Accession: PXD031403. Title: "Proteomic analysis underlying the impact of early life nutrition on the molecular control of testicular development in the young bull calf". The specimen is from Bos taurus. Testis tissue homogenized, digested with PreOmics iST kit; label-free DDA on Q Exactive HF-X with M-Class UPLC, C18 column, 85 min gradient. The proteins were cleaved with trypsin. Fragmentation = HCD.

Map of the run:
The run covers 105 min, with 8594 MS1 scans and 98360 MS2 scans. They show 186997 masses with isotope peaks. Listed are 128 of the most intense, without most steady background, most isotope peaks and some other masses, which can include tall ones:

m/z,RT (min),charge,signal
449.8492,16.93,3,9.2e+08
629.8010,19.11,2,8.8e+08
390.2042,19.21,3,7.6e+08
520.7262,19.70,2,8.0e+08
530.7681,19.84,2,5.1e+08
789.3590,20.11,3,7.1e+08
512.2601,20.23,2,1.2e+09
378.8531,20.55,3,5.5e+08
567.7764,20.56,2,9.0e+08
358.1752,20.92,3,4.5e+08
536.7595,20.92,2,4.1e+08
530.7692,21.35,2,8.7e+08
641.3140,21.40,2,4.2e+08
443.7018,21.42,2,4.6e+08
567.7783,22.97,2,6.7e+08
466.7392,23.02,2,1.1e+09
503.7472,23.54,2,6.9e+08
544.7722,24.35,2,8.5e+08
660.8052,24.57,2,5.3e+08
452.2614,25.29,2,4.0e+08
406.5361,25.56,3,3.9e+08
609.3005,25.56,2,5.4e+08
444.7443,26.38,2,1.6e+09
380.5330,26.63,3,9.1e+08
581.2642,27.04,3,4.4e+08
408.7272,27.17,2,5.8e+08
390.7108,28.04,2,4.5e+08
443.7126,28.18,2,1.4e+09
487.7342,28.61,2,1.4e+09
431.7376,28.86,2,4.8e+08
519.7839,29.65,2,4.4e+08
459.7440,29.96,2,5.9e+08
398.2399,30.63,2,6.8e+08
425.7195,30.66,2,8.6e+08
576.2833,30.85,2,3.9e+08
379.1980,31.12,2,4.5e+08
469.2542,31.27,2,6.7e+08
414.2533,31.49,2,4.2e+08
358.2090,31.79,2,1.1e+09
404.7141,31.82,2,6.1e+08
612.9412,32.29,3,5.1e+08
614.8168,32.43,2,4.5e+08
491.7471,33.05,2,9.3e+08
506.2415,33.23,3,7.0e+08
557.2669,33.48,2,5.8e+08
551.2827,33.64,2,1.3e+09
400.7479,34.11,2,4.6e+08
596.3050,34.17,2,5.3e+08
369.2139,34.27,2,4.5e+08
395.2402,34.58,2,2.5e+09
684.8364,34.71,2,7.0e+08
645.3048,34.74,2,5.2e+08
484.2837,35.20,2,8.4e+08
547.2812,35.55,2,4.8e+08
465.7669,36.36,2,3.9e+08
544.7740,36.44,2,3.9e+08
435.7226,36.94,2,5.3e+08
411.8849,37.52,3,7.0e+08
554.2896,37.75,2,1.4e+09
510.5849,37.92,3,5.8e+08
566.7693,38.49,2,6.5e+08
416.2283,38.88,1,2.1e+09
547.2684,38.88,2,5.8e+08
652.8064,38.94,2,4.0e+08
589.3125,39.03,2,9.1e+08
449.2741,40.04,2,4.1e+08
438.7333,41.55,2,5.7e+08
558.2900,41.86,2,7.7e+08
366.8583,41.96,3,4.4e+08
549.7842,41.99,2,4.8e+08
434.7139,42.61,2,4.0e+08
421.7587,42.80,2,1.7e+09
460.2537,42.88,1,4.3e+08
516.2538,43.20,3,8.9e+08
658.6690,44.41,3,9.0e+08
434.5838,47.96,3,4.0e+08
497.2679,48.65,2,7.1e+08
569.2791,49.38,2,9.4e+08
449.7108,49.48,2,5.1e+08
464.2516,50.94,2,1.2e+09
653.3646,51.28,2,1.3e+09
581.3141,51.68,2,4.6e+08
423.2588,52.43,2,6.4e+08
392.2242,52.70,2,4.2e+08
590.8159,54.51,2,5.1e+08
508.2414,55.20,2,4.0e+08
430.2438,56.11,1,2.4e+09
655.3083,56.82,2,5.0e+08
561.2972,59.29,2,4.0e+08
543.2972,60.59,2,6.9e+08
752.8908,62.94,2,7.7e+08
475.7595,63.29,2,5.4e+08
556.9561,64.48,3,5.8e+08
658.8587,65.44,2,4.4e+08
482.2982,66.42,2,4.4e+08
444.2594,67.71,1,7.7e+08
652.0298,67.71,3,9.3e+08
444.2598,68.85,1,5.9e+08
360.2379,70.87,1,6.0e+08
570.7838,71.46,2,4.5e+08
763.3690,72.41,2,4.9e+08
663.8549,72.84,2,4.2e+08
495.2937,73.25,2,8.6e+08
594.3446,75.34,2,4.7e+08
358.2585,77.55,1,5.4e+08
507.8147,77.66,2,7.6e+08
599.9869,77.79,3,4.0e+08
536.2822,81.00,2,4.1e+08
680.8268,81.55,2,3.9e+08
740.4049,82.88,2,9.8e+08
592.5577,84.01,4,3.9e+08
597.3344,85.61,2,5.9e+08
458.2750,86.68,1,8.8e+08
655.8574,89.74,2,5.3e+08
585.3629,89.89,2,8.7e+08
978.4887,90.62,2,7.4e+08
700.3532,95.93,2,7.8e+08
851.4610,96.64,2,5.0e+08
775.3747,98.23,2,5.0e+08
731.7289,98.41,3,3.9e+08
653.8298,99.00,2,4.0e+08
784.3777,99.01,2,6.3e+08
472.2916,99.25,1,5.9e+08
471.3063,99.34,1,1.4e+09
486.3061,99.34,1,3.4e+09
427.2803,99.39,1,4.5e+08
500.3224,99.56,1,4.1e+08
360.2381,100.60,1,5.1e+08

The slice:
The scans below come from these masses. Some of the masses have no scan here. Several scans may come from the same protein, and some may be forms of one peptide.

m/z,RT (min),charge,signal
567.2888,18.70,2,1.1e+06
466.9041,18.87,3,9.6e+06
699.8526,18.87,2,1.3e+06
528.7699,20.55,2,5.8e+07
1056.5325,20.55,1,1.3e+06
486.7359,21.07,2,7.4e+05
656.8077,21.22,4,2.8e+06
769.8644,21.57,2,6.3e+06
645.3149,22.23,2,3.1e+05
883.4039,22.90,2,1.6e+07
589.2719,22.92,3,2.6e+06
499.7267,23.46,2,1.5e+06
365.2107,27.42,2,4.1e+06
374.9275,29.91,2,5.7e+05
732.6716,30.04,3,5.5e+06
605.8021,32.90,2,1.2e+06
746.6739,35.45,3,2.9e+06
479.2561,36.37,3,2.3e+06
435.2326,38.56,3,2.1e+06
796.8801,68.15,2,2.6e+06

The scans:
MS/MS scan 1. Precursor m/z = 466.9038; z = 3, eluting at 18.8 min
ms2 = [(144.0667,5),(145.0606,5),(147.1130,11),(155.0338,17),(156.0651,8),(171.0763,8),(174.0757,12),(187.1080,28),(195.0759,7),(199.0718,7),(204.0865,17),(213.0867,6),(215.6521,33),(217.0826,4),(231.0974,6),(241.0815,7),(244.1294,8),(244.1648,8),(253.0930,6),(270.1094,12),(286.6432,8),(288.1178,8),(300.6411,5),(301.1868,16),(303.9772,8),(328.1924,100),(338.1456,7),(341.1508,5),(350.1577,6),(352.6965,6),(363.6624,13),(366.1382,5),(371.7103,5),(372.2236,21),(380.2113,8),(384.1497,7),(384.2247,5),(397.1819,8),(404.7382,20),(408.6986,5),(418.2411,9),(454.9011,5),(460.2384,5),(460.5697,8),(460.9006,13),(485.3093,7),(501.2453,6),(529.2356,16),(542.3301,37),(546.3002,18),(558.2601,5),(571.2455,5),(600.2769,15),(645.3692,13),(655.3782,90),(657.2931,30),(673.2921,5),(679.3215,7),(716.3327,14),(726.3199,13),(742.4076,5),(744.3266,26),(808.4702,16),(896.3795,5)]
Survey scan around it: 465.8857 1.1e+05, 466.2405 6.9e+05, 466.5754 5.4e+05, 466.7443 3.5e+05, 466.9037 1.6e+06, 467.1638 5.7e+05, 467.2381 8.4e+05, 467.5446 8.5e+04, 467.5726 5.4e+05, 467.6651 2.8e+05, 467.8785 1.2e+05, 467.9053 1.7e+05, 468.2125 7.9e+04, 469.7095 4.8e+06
Call: GERGEAGSP(ox)GIAGPK
Match confidence: strong
Assigned peaks: 147.1130 y1; 244.1648 y2; 301.1868 y3; 372.2236 y4; 485.3093 y5; 542.3301 y6; 655.3782 y7; 328.1924 y7^2; 742.4076 y8; 371.7103 y8^2; 529.2356 b5; 600.2769 b6; 300.6411 b6^2; 657.2931 b7; 744.3266 b8; 726.3199 b8-H2O; 363.6624 b8-H2O^2; 896.3795 b10-H2O; 501.2453 a5; 716.3327 a8; 460.9006 parent-H2O^3; 145.0606 int. GS; 171.0763 int. P(ox)G

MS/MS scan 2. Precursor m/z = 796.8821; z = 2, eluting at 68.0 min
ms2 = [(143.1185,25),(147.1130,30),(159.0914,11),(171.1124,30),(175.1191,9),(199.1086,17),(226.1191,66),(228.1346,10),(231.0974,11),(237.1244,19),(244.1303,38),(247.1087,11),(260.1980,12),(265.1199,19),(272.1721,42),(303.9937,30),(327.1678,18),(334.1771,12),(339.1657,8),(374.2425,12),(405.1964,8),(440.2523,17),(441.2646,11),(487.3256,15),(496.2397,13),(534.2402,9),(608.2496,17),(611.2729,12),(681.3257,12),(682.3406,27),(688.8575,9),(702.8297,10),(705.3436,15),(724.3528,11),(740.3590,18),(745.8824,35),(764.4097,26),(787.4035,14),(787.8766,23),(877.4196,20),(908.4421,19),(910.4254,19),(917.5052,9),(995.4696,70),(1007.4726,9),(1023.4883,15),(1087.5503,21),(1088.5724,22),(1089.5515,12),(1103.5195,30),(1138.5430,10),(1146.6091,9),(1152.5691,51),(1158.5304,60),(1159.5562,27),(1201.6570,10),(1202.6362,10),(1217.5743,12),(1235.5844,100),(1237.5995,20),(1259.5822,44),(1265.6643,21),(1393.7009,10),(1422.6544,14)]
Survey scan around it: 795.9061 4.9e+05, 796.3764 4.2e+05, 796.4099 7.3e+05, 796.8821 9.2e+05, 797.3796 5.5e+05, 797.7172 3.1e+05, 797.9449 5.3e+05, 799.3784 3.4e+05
Call: VAYTYSINFEEEK
Match confidence: strong
Assigned peaks: 147.1130 y1; 405.1964 y3; 534.2402 y4; 908.4421 y7; 995.4696 y8; 1158.5304 y9; 1259.5822 y10; 1422.6544 y11; 171.1124 b2; 334.1771 b3; 702.8297 y11-H2O^2; 143.1185 a2; 787.8766 parent-H2O^2
Further peaks fit a co-eluting peptide: TPQISM(ox)SDIDLNLK (2+, m/z 795.91): 199.1086 b2; 260.1980 y2; 327.1678 b3; 374.2425 y3; 440.2523 b4; 487.3256 y4; 1217.5743 b11

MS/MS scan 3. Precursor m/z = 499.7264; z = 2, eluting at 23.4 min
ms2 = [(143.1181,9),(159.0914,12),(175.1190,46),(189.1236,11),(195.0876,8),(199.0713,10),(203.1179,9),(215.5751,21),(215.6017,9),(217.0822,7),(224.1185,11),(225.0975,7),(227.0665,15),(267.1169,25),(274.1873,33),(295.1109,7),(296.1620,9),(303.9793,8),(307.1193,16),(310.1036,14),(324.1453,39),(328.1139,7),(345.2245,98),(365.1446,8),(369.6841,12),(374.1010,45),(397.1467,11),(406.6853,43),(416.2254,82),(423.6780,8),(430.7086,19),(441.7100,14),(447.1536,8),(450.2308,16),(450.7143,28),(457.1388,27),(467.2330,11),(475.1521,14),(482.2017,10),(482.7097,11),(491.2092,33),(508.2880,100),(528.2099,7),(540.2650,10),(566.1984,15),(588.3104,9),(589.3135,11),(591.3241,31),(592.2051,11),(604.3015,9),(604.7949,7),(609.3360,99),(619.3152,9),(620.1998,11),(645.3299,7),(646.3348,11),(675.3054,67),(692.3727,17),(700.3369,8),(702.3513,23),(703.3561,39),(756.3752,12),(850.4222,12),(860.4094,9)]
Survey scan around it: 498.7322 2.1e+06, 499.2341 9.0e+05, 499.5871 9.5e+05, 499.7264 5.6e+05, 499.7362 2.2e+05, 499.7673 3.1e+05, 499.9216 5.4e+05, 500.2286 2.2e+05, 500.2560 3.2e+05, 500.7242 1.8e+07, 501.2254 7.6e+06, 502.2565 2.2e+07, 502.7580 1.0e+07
Call: WHGSDPSGR
Match confidence: very strong
Assigned peaks: 175.1190 y1; 416.2254 y4; 675.3054 y7; 406.6853 y8^2; 324.1453 b2; 491.2092 parent-NH3^2; 397.1467 int. HGSD; 159.0914 W immonium

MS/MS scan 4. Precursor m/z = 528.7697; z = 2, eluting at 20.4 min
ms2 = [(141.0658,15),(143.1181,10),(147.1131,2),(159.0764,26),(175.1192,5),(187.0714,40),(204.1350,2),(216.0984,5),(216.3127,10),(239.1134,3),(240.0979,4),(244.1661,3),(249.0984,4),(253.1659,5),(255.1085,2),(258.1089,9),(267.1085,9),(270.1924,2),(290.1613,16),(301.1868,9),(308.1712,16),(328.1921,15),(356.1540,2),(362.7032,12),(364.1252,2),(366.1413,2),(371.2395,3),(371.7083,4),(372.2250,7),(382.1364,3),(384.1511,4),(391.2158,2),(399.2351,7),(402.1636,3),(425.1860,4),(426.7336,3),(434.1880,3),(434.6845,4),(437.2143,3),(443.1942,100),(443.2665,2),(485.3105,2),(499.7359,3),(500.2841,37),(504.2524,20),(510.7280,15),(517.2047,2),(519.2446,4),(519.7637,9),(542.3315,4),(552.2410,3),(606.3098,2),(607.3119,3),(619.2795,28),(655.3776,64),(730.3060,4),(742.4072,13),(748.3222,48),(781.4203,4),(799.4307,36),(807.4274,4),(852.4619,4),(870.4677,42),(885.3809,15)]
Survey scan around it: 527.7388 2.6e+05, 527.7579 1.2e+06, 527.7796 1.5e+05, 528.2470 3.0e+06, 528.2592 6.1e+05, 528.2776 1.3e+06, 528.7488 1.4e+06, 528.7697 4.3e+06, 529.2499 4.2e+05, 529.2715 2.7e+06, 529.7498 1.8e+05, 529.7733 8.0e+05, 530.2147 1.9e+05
Compared with scan 1, the neutral mass is about 342.16 Da lighter. Recurring here: scan 1's y3, y4, y5, y6, y7, y7^2, y8 and y8^2. Moved by the same mass: that scan's b5 to 187.0714 (b2 here), b6 to 258.1089 (b3 here), b8 to 402.1636 (b5 here).
Call: GEAGSP(ox)GIAGPK
Match confidence: strong
Assigned peaks: 147.1131 y1; 244.1661 y2; 301.1868 y3; 372.2250 y4; 485.3105 y5; 542.3315 y6; 655.3776 y7; 328.1921 y7^2; 742.4072 y8; 371.7083 y8^2; 799.4307 y9; 870.4677 y10; 187.0714 b2; 258.1089 b3; 402.1636 b5; 362.7032 y8-H2O^2; 781.4203 y9-H2O; 391.2158 y9-H2O^2; 852.4619 y10-H2O; 426.7336 y10-H2O^2; 240.0979 b3-H2O; 384.1511 b5-H2O; 159.0764 a2; 519.7637 parent-H2O^2; 216.0984 int. AGS

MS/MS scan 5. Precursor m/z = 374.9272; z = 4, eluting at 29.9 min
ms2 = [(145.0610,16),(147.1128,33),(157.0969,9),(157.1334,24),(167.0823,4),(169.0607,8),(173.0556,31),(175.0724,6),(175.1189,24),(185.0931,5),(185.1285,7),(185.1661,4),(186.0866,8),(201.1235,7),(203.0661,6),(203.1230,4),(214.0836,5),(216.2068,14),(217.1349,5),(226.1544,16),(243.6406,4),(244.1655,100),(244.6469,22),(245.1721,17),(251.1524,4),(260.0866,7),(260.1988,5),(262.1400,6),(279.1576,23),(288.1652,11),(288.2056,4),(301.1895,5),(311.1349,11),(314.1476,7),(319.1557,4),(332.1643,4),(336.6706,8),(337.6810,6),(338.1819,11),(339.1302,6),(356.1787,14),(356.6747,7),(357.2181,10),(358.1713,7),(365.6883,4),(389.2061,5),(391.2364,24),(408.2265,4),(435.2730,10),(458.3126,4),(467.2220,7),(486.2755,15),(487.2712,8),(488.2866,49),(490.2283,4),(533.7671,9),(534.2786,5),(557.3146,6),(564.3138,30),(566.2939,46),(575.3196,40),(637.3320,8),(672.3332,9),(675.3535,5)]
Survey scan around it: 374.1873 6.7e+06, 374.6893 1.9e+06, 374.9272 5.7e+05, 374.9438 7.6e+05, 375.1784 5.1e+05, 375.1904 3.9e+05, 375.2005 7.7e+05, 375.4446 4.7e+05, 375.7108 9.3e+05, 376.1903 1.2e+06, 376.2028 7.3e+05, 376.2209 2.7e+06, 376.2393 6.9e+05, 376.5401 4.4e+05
Call: unidentified

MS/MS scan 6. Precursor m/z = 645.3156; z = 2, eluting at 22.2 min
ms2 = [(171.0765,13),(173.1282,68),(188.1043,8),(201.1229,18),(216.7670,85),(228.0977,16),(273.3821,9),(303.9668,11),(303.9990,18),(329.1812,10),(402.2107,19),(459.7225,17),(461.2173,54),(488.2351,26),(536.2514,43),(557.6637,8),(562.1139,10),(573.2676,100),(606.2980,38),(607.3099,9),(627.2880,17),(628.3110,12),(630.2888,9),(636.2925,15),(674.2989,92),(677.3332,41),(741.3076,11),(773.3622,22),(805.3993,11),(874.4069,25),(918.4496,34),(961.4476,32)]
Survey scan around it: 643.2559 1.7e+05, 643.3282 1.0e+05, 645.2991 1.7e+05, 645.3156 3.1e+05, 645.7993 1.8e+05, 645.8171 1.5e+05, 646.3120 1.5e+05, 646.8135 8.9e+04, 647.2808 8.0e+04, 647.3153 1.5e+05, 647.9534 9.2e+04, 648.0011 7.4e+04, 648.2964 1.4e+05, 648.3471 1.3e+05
Call: TVQSTVPEDGEK
Match confidence: strong
Assigned peaks: 674.2989 y6; 773.3622 y7; 874.4069 y8; 961.4476 y9; 201.1229 b2; 329.1812 b3; 536.2514 y10-H2O^2; 173.1282 a2

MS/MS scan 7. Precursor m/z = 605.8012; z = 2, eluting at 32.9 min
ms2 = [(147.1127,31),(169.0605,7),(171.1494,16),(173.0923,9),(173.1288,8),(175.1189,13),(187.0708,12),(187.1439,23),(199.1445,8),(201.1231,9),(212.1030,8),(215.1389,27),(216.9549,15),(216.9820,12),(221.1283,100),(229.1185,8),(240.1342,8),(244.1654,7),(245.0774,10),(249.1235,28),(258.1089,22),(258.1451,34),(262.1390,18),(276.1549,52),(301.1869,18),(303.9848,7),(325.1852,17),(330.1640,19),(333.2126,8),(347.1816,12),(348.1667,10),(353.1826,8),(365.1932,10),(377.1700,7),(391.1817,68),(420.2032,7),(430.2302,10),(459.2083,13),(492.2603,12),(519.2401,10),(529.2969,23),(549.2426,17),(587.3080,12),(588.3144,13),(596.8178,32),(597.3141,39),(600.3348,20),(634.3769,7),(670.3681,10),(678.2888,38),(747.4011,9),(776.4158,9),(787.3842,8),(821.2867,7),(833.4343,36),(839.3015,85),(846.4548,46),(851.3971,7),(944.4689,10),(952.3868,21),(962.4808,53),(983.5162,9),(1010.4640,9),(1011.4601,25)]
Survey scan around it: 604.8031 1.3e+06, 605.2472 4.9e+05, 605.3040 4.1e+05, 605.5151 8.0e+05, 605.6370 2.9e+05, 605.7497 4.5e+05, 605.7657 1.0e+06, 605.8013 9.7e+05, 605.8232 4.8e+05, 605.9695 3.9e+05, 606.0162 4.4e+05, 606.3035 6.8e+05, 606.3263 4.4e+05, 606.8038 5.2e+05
Call: TFEGSQVESVK
Match confidence: very strong
Assigned peaks: 147.1127 y1; 333.2126 y3; 776.4158 y7; 833.4343 y8; 962.4808 y9; 249.1235 b2; 944.4689 y9-H2O; 221.1283 a2

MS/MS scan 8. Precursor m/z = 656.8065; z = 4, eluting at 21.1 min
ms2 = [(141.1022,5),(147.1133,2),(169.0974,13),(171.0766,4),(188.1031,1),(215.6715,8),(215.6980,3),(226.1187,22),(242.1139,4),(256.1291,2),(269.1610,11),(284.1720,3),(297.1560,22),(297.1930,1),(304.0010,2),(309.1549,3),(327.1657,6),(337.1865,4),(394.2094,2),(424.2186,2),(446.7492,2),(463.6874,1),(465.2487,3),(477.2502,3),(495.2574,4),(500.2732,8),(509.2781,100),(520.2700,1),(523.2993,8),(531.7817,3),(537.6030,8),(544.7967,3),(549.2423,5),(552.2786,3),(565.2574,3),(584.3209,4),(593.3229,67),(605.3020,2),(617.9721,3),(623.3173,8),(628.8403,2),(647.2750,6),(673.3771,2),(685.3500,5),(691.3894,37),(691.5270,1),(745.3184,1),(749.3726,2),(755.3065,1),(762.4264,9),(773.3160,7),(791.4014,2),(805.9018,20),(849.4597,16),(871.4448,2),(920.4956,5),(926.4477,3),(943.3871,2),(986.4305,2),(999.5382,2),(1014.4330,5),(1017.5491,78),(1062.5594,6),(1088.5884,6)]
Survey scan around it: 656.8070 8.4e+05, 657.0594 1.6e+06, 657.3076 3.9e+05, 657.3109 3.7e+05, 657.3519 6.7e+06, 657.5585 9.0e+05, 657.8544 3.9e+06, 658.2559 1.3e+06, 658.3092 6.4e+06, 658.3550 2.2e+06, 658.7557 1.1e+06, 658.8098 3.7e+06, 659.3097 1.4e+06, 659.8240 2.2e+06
Call: GDRGENGSP(ox)GAP(ox)GAP(ox)GHP(ox)GPP(ox)GPVGPAGK
Match confidence: very weak
Assigned peaks: 147.1133 y1; 446.7492 y10^2; 1062.5594 y12; 531.7817 y12^2; 685.3500 y15^2; 749.3726 y17^2; 805.9018 y18^2; 537.6030 y18^3; 926.4477 y21^2; 617.9721 y21^3; 773.3160 b8; 943.3871 b10; 1014.4330 b11; 755.3065 b8-H2O; 463.6874 b10-NH3^2; 745.3184 a8; 986.4305 a11

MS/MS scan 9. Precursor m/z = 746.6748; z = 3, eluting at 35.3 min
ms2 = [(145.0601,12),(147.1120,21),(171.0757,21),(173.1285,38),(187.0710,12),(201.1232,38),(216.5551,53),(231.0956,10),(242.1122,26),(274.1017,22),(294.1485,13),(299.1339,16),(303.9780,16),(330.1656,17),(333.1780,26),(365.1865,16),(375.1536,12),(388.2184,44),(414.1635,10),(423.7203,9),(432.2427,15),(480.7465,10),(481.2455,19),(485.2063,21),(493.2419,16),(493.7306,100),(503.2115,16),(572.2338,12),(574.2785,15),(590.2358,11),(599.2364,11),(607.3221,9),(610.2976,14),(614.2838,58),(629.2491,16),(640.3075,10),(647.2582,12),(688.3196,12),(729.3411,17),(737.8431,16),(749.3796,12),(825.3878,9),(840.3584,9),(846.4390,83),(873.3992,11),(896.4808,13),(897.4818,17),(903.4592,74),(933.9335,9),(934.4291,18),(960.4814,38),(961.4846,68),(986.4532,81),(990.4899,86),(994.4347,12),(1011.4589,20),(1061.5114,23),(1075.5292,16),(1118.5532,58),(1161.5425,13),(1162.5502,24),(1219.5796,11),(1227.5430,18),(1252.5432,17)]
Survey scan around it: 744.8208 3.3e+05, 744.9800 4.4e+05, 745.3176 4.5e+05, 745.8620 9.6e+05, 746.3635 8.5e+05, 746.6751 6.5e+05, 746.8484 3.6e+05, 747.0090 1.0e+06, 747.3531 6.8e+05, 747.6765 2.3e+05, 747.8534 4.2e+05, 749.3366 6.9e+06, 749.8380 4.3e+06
Call: GEQGPP(ox)GPAGFP(ox)GAP(ox)GQNGEP(ox)GAK
Match confidence: very weak
Assigned peaks: 147.1120 y1; 388.2184 y4; 574.2785 y6; 688.3196 y7; 873.3992 y9; 986.4532 y10; 493.7306 y10^2; 1227.5430 y13; 614.2838 y13^2; 933.9335 y20^2; 187.0710 b2; 1011.4589 b11; 1252.5432 b14; 201.1232 y2-NH3; 994.4347 b11-NH3; 242.1122 int. P(ox)GA; 299.1339 int. P(ox)GQ; 414.1635 int. NGEP(ox); 493.2419 int. PP(ox)GPAG; 599.2364 int. P(ox)GQNGE; 934.4291 y20^2 13C

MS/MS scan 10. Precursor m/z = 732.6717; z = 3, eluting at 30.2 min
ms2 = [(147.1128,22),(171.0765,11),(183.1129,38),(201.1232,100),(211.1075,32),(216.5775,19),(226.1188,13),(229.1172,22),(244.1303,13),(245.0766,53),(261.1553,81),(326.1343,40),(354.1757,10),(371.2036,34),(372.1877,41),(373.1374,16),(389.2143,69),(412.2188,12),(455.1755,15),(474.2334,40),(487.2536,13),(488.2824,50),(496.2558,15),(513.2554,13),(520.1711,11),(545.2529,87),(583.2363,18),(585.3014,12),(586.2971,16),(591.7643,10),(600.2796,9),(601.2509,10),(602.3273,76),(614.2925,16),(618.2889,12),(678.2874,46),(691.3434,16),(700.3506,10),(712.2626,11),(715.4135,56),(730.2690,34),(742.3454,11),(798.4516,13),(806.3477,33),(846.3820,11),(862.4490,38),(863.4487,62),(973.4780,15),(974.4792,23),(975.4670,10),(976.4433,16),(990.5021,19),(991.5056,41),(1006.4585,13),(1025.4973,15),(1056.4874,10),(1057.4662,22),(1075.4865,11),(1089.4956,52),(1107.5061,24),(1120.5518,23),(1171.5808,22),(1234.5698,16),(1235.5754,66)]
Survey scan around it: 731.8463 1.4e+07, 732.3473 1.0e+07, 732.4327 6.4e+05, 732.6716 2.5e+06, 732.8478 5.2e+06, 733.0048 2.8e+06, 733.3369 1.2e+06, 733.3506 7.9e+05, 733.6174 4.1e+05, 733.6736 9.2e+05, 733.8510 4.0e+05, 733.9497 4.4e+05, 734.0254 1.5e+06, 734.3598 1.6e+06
Call: GAAGPP(ox)GPP(ox)GSAGTP(ox)GLQGM(ox)P(ox)GER
Match confidence: very weak
Assigned peaks: 474.2334 y4; 678.2874 y6; 806.3477 y7; 976.4433 y9; 1089.4956 y10; 545.2529 y10^2; 354.1757 b5; 1006.4585 b13; 1107.5061 b14; 614.2925 y6-CH4SO; 742.3454 y7-CH4SO; 1025.4973 y10-CH4SO; 513.2554 y10-CH4SO^2

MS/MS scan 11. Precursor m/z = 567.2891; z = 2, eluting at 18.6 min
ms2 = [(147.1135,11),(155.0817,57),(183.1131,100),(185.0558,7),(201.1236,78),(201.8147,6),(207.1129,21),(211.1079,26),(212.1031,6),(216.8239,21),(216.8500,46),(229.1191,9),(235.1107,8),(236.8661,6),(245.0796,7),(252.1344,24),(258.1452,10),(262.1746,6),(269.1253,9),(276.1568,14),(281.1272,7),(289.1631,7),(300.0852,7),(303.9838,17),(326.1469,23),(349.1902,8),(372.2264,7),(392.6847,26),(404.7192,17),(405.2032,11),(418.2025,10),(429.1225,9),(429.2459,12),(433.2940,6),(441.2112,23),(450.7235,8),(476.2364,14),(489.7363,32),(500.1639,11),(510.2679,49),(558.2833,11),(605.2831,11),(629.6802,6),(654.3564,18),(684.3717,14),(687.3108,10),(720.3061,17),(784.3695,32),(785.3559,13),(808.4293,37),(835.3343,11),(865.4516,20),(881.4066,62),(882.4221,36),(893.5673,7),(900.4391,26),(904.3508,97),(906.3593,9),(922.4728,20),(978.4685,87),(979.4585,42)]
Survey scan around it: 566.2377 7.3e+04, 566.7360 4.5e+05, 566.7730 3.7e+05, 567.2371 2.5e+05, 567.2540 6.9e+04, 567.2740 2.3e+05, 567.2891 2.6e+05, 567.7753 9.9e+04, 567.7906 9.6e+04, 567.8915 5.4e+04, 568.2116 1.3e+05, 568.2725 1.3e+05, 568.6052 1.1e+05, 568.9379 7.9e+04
Call: GGPGGPGPQGPAGK
Match confidence: very strong
Assigned peaks: 147.1135 y1; 372.2264 y4; 429.2459 y5; 654.3564 y7; 808.4293 y9; 404.7192 y9^2; 865.4516 y10; 922.4728 y11; 510.2679 y12^2; 212.1031 b3; 269.1253 b4; 326.1469 b5; 258.1452 y3-NH3; 558.2833 parent-H2O^2

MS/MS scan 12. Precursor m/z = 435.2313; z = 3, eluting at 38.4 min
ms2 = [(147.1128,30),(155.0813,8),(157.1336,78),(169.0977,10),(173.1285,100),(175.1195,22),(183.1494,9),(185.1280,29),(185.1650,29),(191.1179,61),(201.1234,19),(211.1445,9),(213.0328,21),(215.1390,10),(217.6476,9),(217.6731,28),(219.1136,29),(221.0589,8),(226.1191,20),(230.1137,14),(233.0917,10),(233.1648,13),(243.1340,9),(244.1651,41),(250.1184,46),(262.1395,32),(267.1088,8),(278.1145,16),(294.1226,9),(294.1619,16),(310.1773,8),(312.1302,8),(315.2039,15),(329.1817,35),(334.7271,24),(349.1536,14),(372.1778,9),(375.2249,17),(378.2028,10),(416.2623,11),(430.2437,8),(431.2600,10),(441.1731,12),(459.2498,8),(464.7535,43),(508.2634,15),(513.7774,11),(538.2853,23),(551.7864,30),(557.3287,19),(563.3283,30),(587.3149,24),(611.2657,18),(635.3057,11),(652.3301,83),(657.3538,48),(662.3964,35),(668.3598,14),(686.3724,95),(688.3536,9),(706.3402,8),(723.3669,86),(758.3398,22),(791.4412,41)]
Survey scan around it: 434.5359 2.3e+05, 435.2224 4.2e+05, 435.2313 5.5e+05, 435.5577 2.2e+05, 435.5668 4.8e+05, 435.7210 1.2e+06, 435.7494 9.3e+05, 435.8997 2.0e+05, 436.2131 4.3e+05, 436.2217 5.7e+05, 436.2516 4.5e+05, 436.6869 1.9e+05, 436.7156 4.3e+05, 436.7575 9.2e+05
Call: no reliable match

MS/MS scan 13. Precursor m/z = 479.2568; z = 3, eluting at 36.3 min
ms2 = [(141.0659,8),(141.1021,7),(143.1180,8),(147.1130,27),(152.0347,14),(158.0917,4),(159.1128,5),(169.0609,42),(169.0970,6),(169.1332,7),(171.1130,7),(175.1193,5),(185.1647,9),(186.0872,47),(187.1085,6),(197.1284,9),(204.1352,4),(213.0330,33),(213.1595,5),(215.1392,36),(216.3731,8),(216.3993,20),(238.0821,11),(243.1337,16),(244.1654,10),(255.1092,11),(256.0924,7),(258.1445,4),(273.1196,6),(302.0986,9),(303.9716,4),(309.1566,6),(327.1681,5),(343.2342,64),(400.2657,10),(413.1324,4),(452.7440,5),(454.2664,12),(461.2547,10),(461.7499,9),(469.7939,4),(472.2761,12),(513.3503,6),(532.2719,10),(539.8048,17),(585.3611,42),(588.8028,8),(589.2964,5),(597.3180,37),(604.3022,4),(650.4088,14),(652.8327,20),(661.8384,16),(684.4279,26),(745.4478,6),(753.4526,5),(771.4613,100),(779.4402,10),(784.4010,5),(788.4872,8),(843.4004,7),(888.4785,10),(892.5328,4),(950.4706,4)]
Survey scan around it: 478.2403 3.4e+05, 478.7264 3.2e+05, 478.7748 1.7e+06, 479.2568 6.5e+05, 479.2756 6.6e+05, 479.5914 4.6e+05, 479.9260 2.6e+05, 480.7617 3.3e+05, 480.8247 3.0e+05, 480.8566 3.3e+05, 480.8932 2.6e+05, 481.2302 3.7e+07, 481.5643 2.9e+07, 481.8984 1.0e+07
Call: LEN(deam)GELEHIRPK
Match confidence: very strong
Assigned peaks: 147.1130 y1; 244.1654 y2; 400.2657 y3; 513.3503 y4; 650.4088 y5; 892.5328 y7; 539.8048 y9^2; 597.3180 y10^2; 661.8384 y11^2; 243.1337 b2; 588.8028 y10-NH3^2; 652.8327 y11-H2O^2; 215.1392 a2; 302.0986 int. EN(deam)G

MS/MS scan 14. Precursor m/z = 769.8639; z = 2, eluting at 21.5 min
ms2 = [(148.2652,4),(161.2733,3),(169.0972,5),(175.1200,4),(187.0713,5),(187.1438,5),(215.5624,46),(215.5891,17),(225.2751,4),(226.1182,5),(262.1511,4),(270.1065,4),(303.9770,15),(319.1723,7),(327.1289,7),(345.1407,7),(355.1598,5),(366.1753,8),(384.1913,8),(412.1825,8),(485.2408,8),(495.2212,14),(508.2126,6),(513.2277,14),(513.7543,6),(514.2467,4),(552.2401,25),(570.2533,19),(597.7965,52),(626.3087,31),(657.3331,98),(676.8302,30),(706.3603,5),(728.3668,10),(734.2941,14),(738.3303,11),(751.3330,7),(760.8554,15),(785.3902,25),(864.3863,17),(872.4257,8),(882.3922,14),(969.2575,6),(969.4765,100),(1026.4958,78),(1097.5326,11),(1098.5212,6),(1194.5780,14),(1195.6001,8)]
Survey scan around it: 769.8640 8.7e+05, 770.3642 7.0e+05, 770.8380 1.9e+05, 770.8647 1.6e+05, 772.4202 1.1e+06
Call: GETGPAGPSGAP(ox)GPAGSR
Match confidence: moderate
Assigned peaks: 175.1200 y1; 262.1511 y2; 319.1723 y3; 657.3331 y7; 728.3668 y8; 785.3902 y9; 872.4257 y10; 969.4765 y11; 485.2408 y11^2; 1026.4958 y12; 513.7543 y12^2; 1097.5326 y13; 1194.5780 y14; 597.7965 y14^2; 626.3087 y15^2; 676.8302 y16^2; 187.0713 b2; 345.1407 b4; 513.2277 b6; 570.2533 b7; 882.3922 b11; 384.1913 y9-H2O^2; 270.1065 b3-H2O; 327.1289 b4-H2O; 495.2212 b6-H2O; 552.2401 b7-H2O; 864.3863 b11-H2O; 760.8554 parent-H2O^2; 169.0972 int. PA; 226.1182 int. GPA

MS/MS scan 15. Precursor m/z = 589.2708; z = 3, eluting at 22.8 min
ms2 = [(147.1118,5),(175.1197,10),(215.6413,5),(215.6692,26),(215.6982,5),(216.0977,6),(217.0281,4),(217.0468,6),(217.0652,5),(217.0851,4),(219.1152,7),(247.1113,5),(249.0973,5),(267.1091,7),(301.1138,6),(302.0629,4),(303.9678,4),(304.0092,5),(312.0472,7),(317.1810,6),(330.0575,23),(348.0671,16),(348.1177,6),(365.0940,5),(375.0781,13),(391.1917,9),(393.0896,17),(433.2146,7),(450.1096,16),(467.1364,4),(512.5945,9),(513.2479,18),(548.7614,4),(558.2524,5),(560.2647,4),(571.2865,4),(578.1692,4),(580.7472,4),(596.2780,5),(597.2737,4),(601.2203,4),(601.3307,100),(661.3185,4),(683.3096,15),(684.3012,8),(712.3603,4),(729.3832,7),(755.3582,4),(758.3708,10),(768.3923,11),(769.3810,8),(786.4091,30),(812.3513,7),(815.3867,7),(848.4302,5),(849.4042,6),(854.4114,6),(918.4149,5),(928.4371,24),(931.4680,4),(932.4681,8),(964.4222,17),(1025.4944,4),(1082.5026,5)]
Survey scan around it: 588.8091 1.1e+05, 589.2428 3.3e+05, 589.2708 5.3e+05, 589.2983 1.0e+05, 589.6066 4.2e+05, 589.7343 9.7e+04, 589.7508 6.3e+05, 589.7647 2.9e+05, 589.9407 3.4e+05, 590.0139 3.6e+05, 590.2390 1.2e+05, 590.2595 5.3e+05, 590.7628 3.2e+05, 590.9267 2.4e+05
Call: NGETGPQGPP(ox)GPTGPSGDK
Match confidence: strong
Assigned peaks: 147.1118 y1; 560.2647 y6; 661.3185 y7; 758.3708 y8; 815.3867 y9; 928.4371 y10; 1025.4944 y11; 513.2479 y11^2; 1082.5026 y12; 301.1138 b3; 684.3012 b7; 597.2737 y13-NH3^2

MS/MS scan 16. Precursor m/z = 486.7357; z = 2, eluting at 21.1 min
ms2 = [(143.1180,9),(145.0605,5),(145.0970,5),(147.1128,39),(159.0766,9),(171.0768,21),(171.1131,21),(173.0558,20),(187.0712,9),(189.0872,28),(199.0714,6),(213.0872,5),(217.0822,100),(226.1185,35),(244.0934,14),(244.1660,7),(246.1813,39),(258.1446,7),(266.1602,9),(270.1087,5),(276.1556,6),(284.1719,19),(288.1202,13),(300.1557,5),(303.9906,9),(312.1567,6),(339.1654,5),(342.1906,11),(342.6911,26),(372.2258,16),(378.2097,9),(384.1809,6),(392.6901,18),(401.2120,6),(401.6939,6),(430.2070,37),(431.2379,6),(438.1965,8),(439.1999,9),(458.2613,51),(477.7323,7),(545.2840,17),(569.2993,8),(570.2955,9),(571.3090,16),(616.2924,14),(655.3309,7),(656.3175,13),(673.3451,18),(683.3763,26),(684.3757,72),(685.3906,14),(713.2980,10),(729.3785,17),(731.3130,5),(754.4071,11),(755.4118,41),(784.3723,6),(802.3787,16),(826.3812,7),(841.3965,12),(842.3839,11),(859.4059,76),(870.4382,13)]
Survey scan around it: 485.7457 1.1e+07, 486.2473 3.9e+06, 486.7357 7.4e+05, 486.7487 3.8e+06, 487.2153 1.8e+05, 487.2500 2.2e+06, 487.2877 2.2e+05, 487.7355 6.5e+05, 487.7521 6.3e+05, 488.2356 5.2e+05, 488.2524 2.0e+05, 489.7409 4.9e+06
Call: DGALEDPQK
Match confidence: strong
Assigned peaks: 147.1128 y1; 372.2258 y3; 616.2924 y5; 729.3785 y6; 173.0558 b2; 244.0934 b3; 258.1446 y2-NH3; 339.1654 b4-H2O; 145.0605 a2; 477.7323 parent-H2O^2
Further peaks fit a co-eluting peptide: TDAPQPDVK (2+, m/z 485.75): 217.0822 b2; 246.1813 y2; 288.1202 b3; 458.2613 y4; 683.3763 y6; 754.4071 y7

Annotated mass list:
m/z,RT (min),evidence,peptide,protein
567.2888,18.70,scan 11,GGPGGPGPQGPAGK,COL3A1
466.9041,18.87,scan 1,GERGEAGSP(ox)GIAGPK,COL3A1
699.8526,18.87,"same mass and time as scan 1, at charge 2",GERGEAGSP(ox)GIAGPK,COL3A1
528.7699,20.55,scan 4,GEAGSP(ox)GIAGPK,COL3A1
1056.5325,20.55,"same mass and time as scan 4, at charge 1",GEAGSP(ox)GIAGPK,COL3A1
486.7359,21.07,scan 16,DGALEDPQK,ZC3H13
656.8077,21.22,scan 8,GDRGENGSP(ox)GAP(ox)GAP(ox)GHP(ox)GPP(ox)GPVGPAGK (only a guess),"COL3A1, if the peptide is right"
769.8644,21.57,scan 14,GETGPAGPSGAP(ox)GPAGSR (uncertain),"COL3A1, if the peptide is right"
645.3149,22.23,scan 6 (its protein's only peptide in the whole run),TVQSTVPEDGEK,DOCK11 (rests on one peptide)
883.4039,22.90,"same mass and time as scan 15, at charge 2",NGETGPQGPP(ox)GPTGPSGDK,COL3A1
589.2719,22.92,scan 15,NGETGPQGPP(ox)GPTGPSGDK,COL3A1
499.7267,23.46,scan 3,WHGSDPSGR,COL18A1
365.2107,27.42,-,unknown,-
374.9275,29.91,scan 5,unknown,-
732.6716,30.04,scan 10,GAAGPP(ox)GPP(ox)GSAGTP(ox)GLQGM(ox)P(ox)GER (only a guess),"COL3A1, if the peptide is right"
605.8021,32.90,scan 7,TFEGSQVESVK,ZC3H13
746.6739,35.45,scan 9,GEQGPP(ox)GPAGFP(ox)GAP(ox)GQNGEP(ox)GAK (only a guess),"COL3A1, if the peptide is right"
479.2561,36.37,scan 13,LEN(deam)GELEHIRPK,PAFAH1B3
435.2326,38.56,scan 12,unknown,-
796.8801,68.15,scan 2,VAYTYSINFEEEK,TM9SF2

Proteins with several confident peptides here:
- Scans 1, 4, 11 and 15: 4 peptides of Collagen alpha-1(III) chain (COL3A1, P04258). These scans cover residues 291-305 and 441-473 of its 1049 residues. Scans 8, 9, 10 and 14 may belong here too.
- Scans 7 and 16: 2 peptides of Zinc finger CCCH-type containing 13 (ZC3H13, A0AAA9TT40). These scans cover residues 1078-1086 and 1389-1399 of its 1679 residues.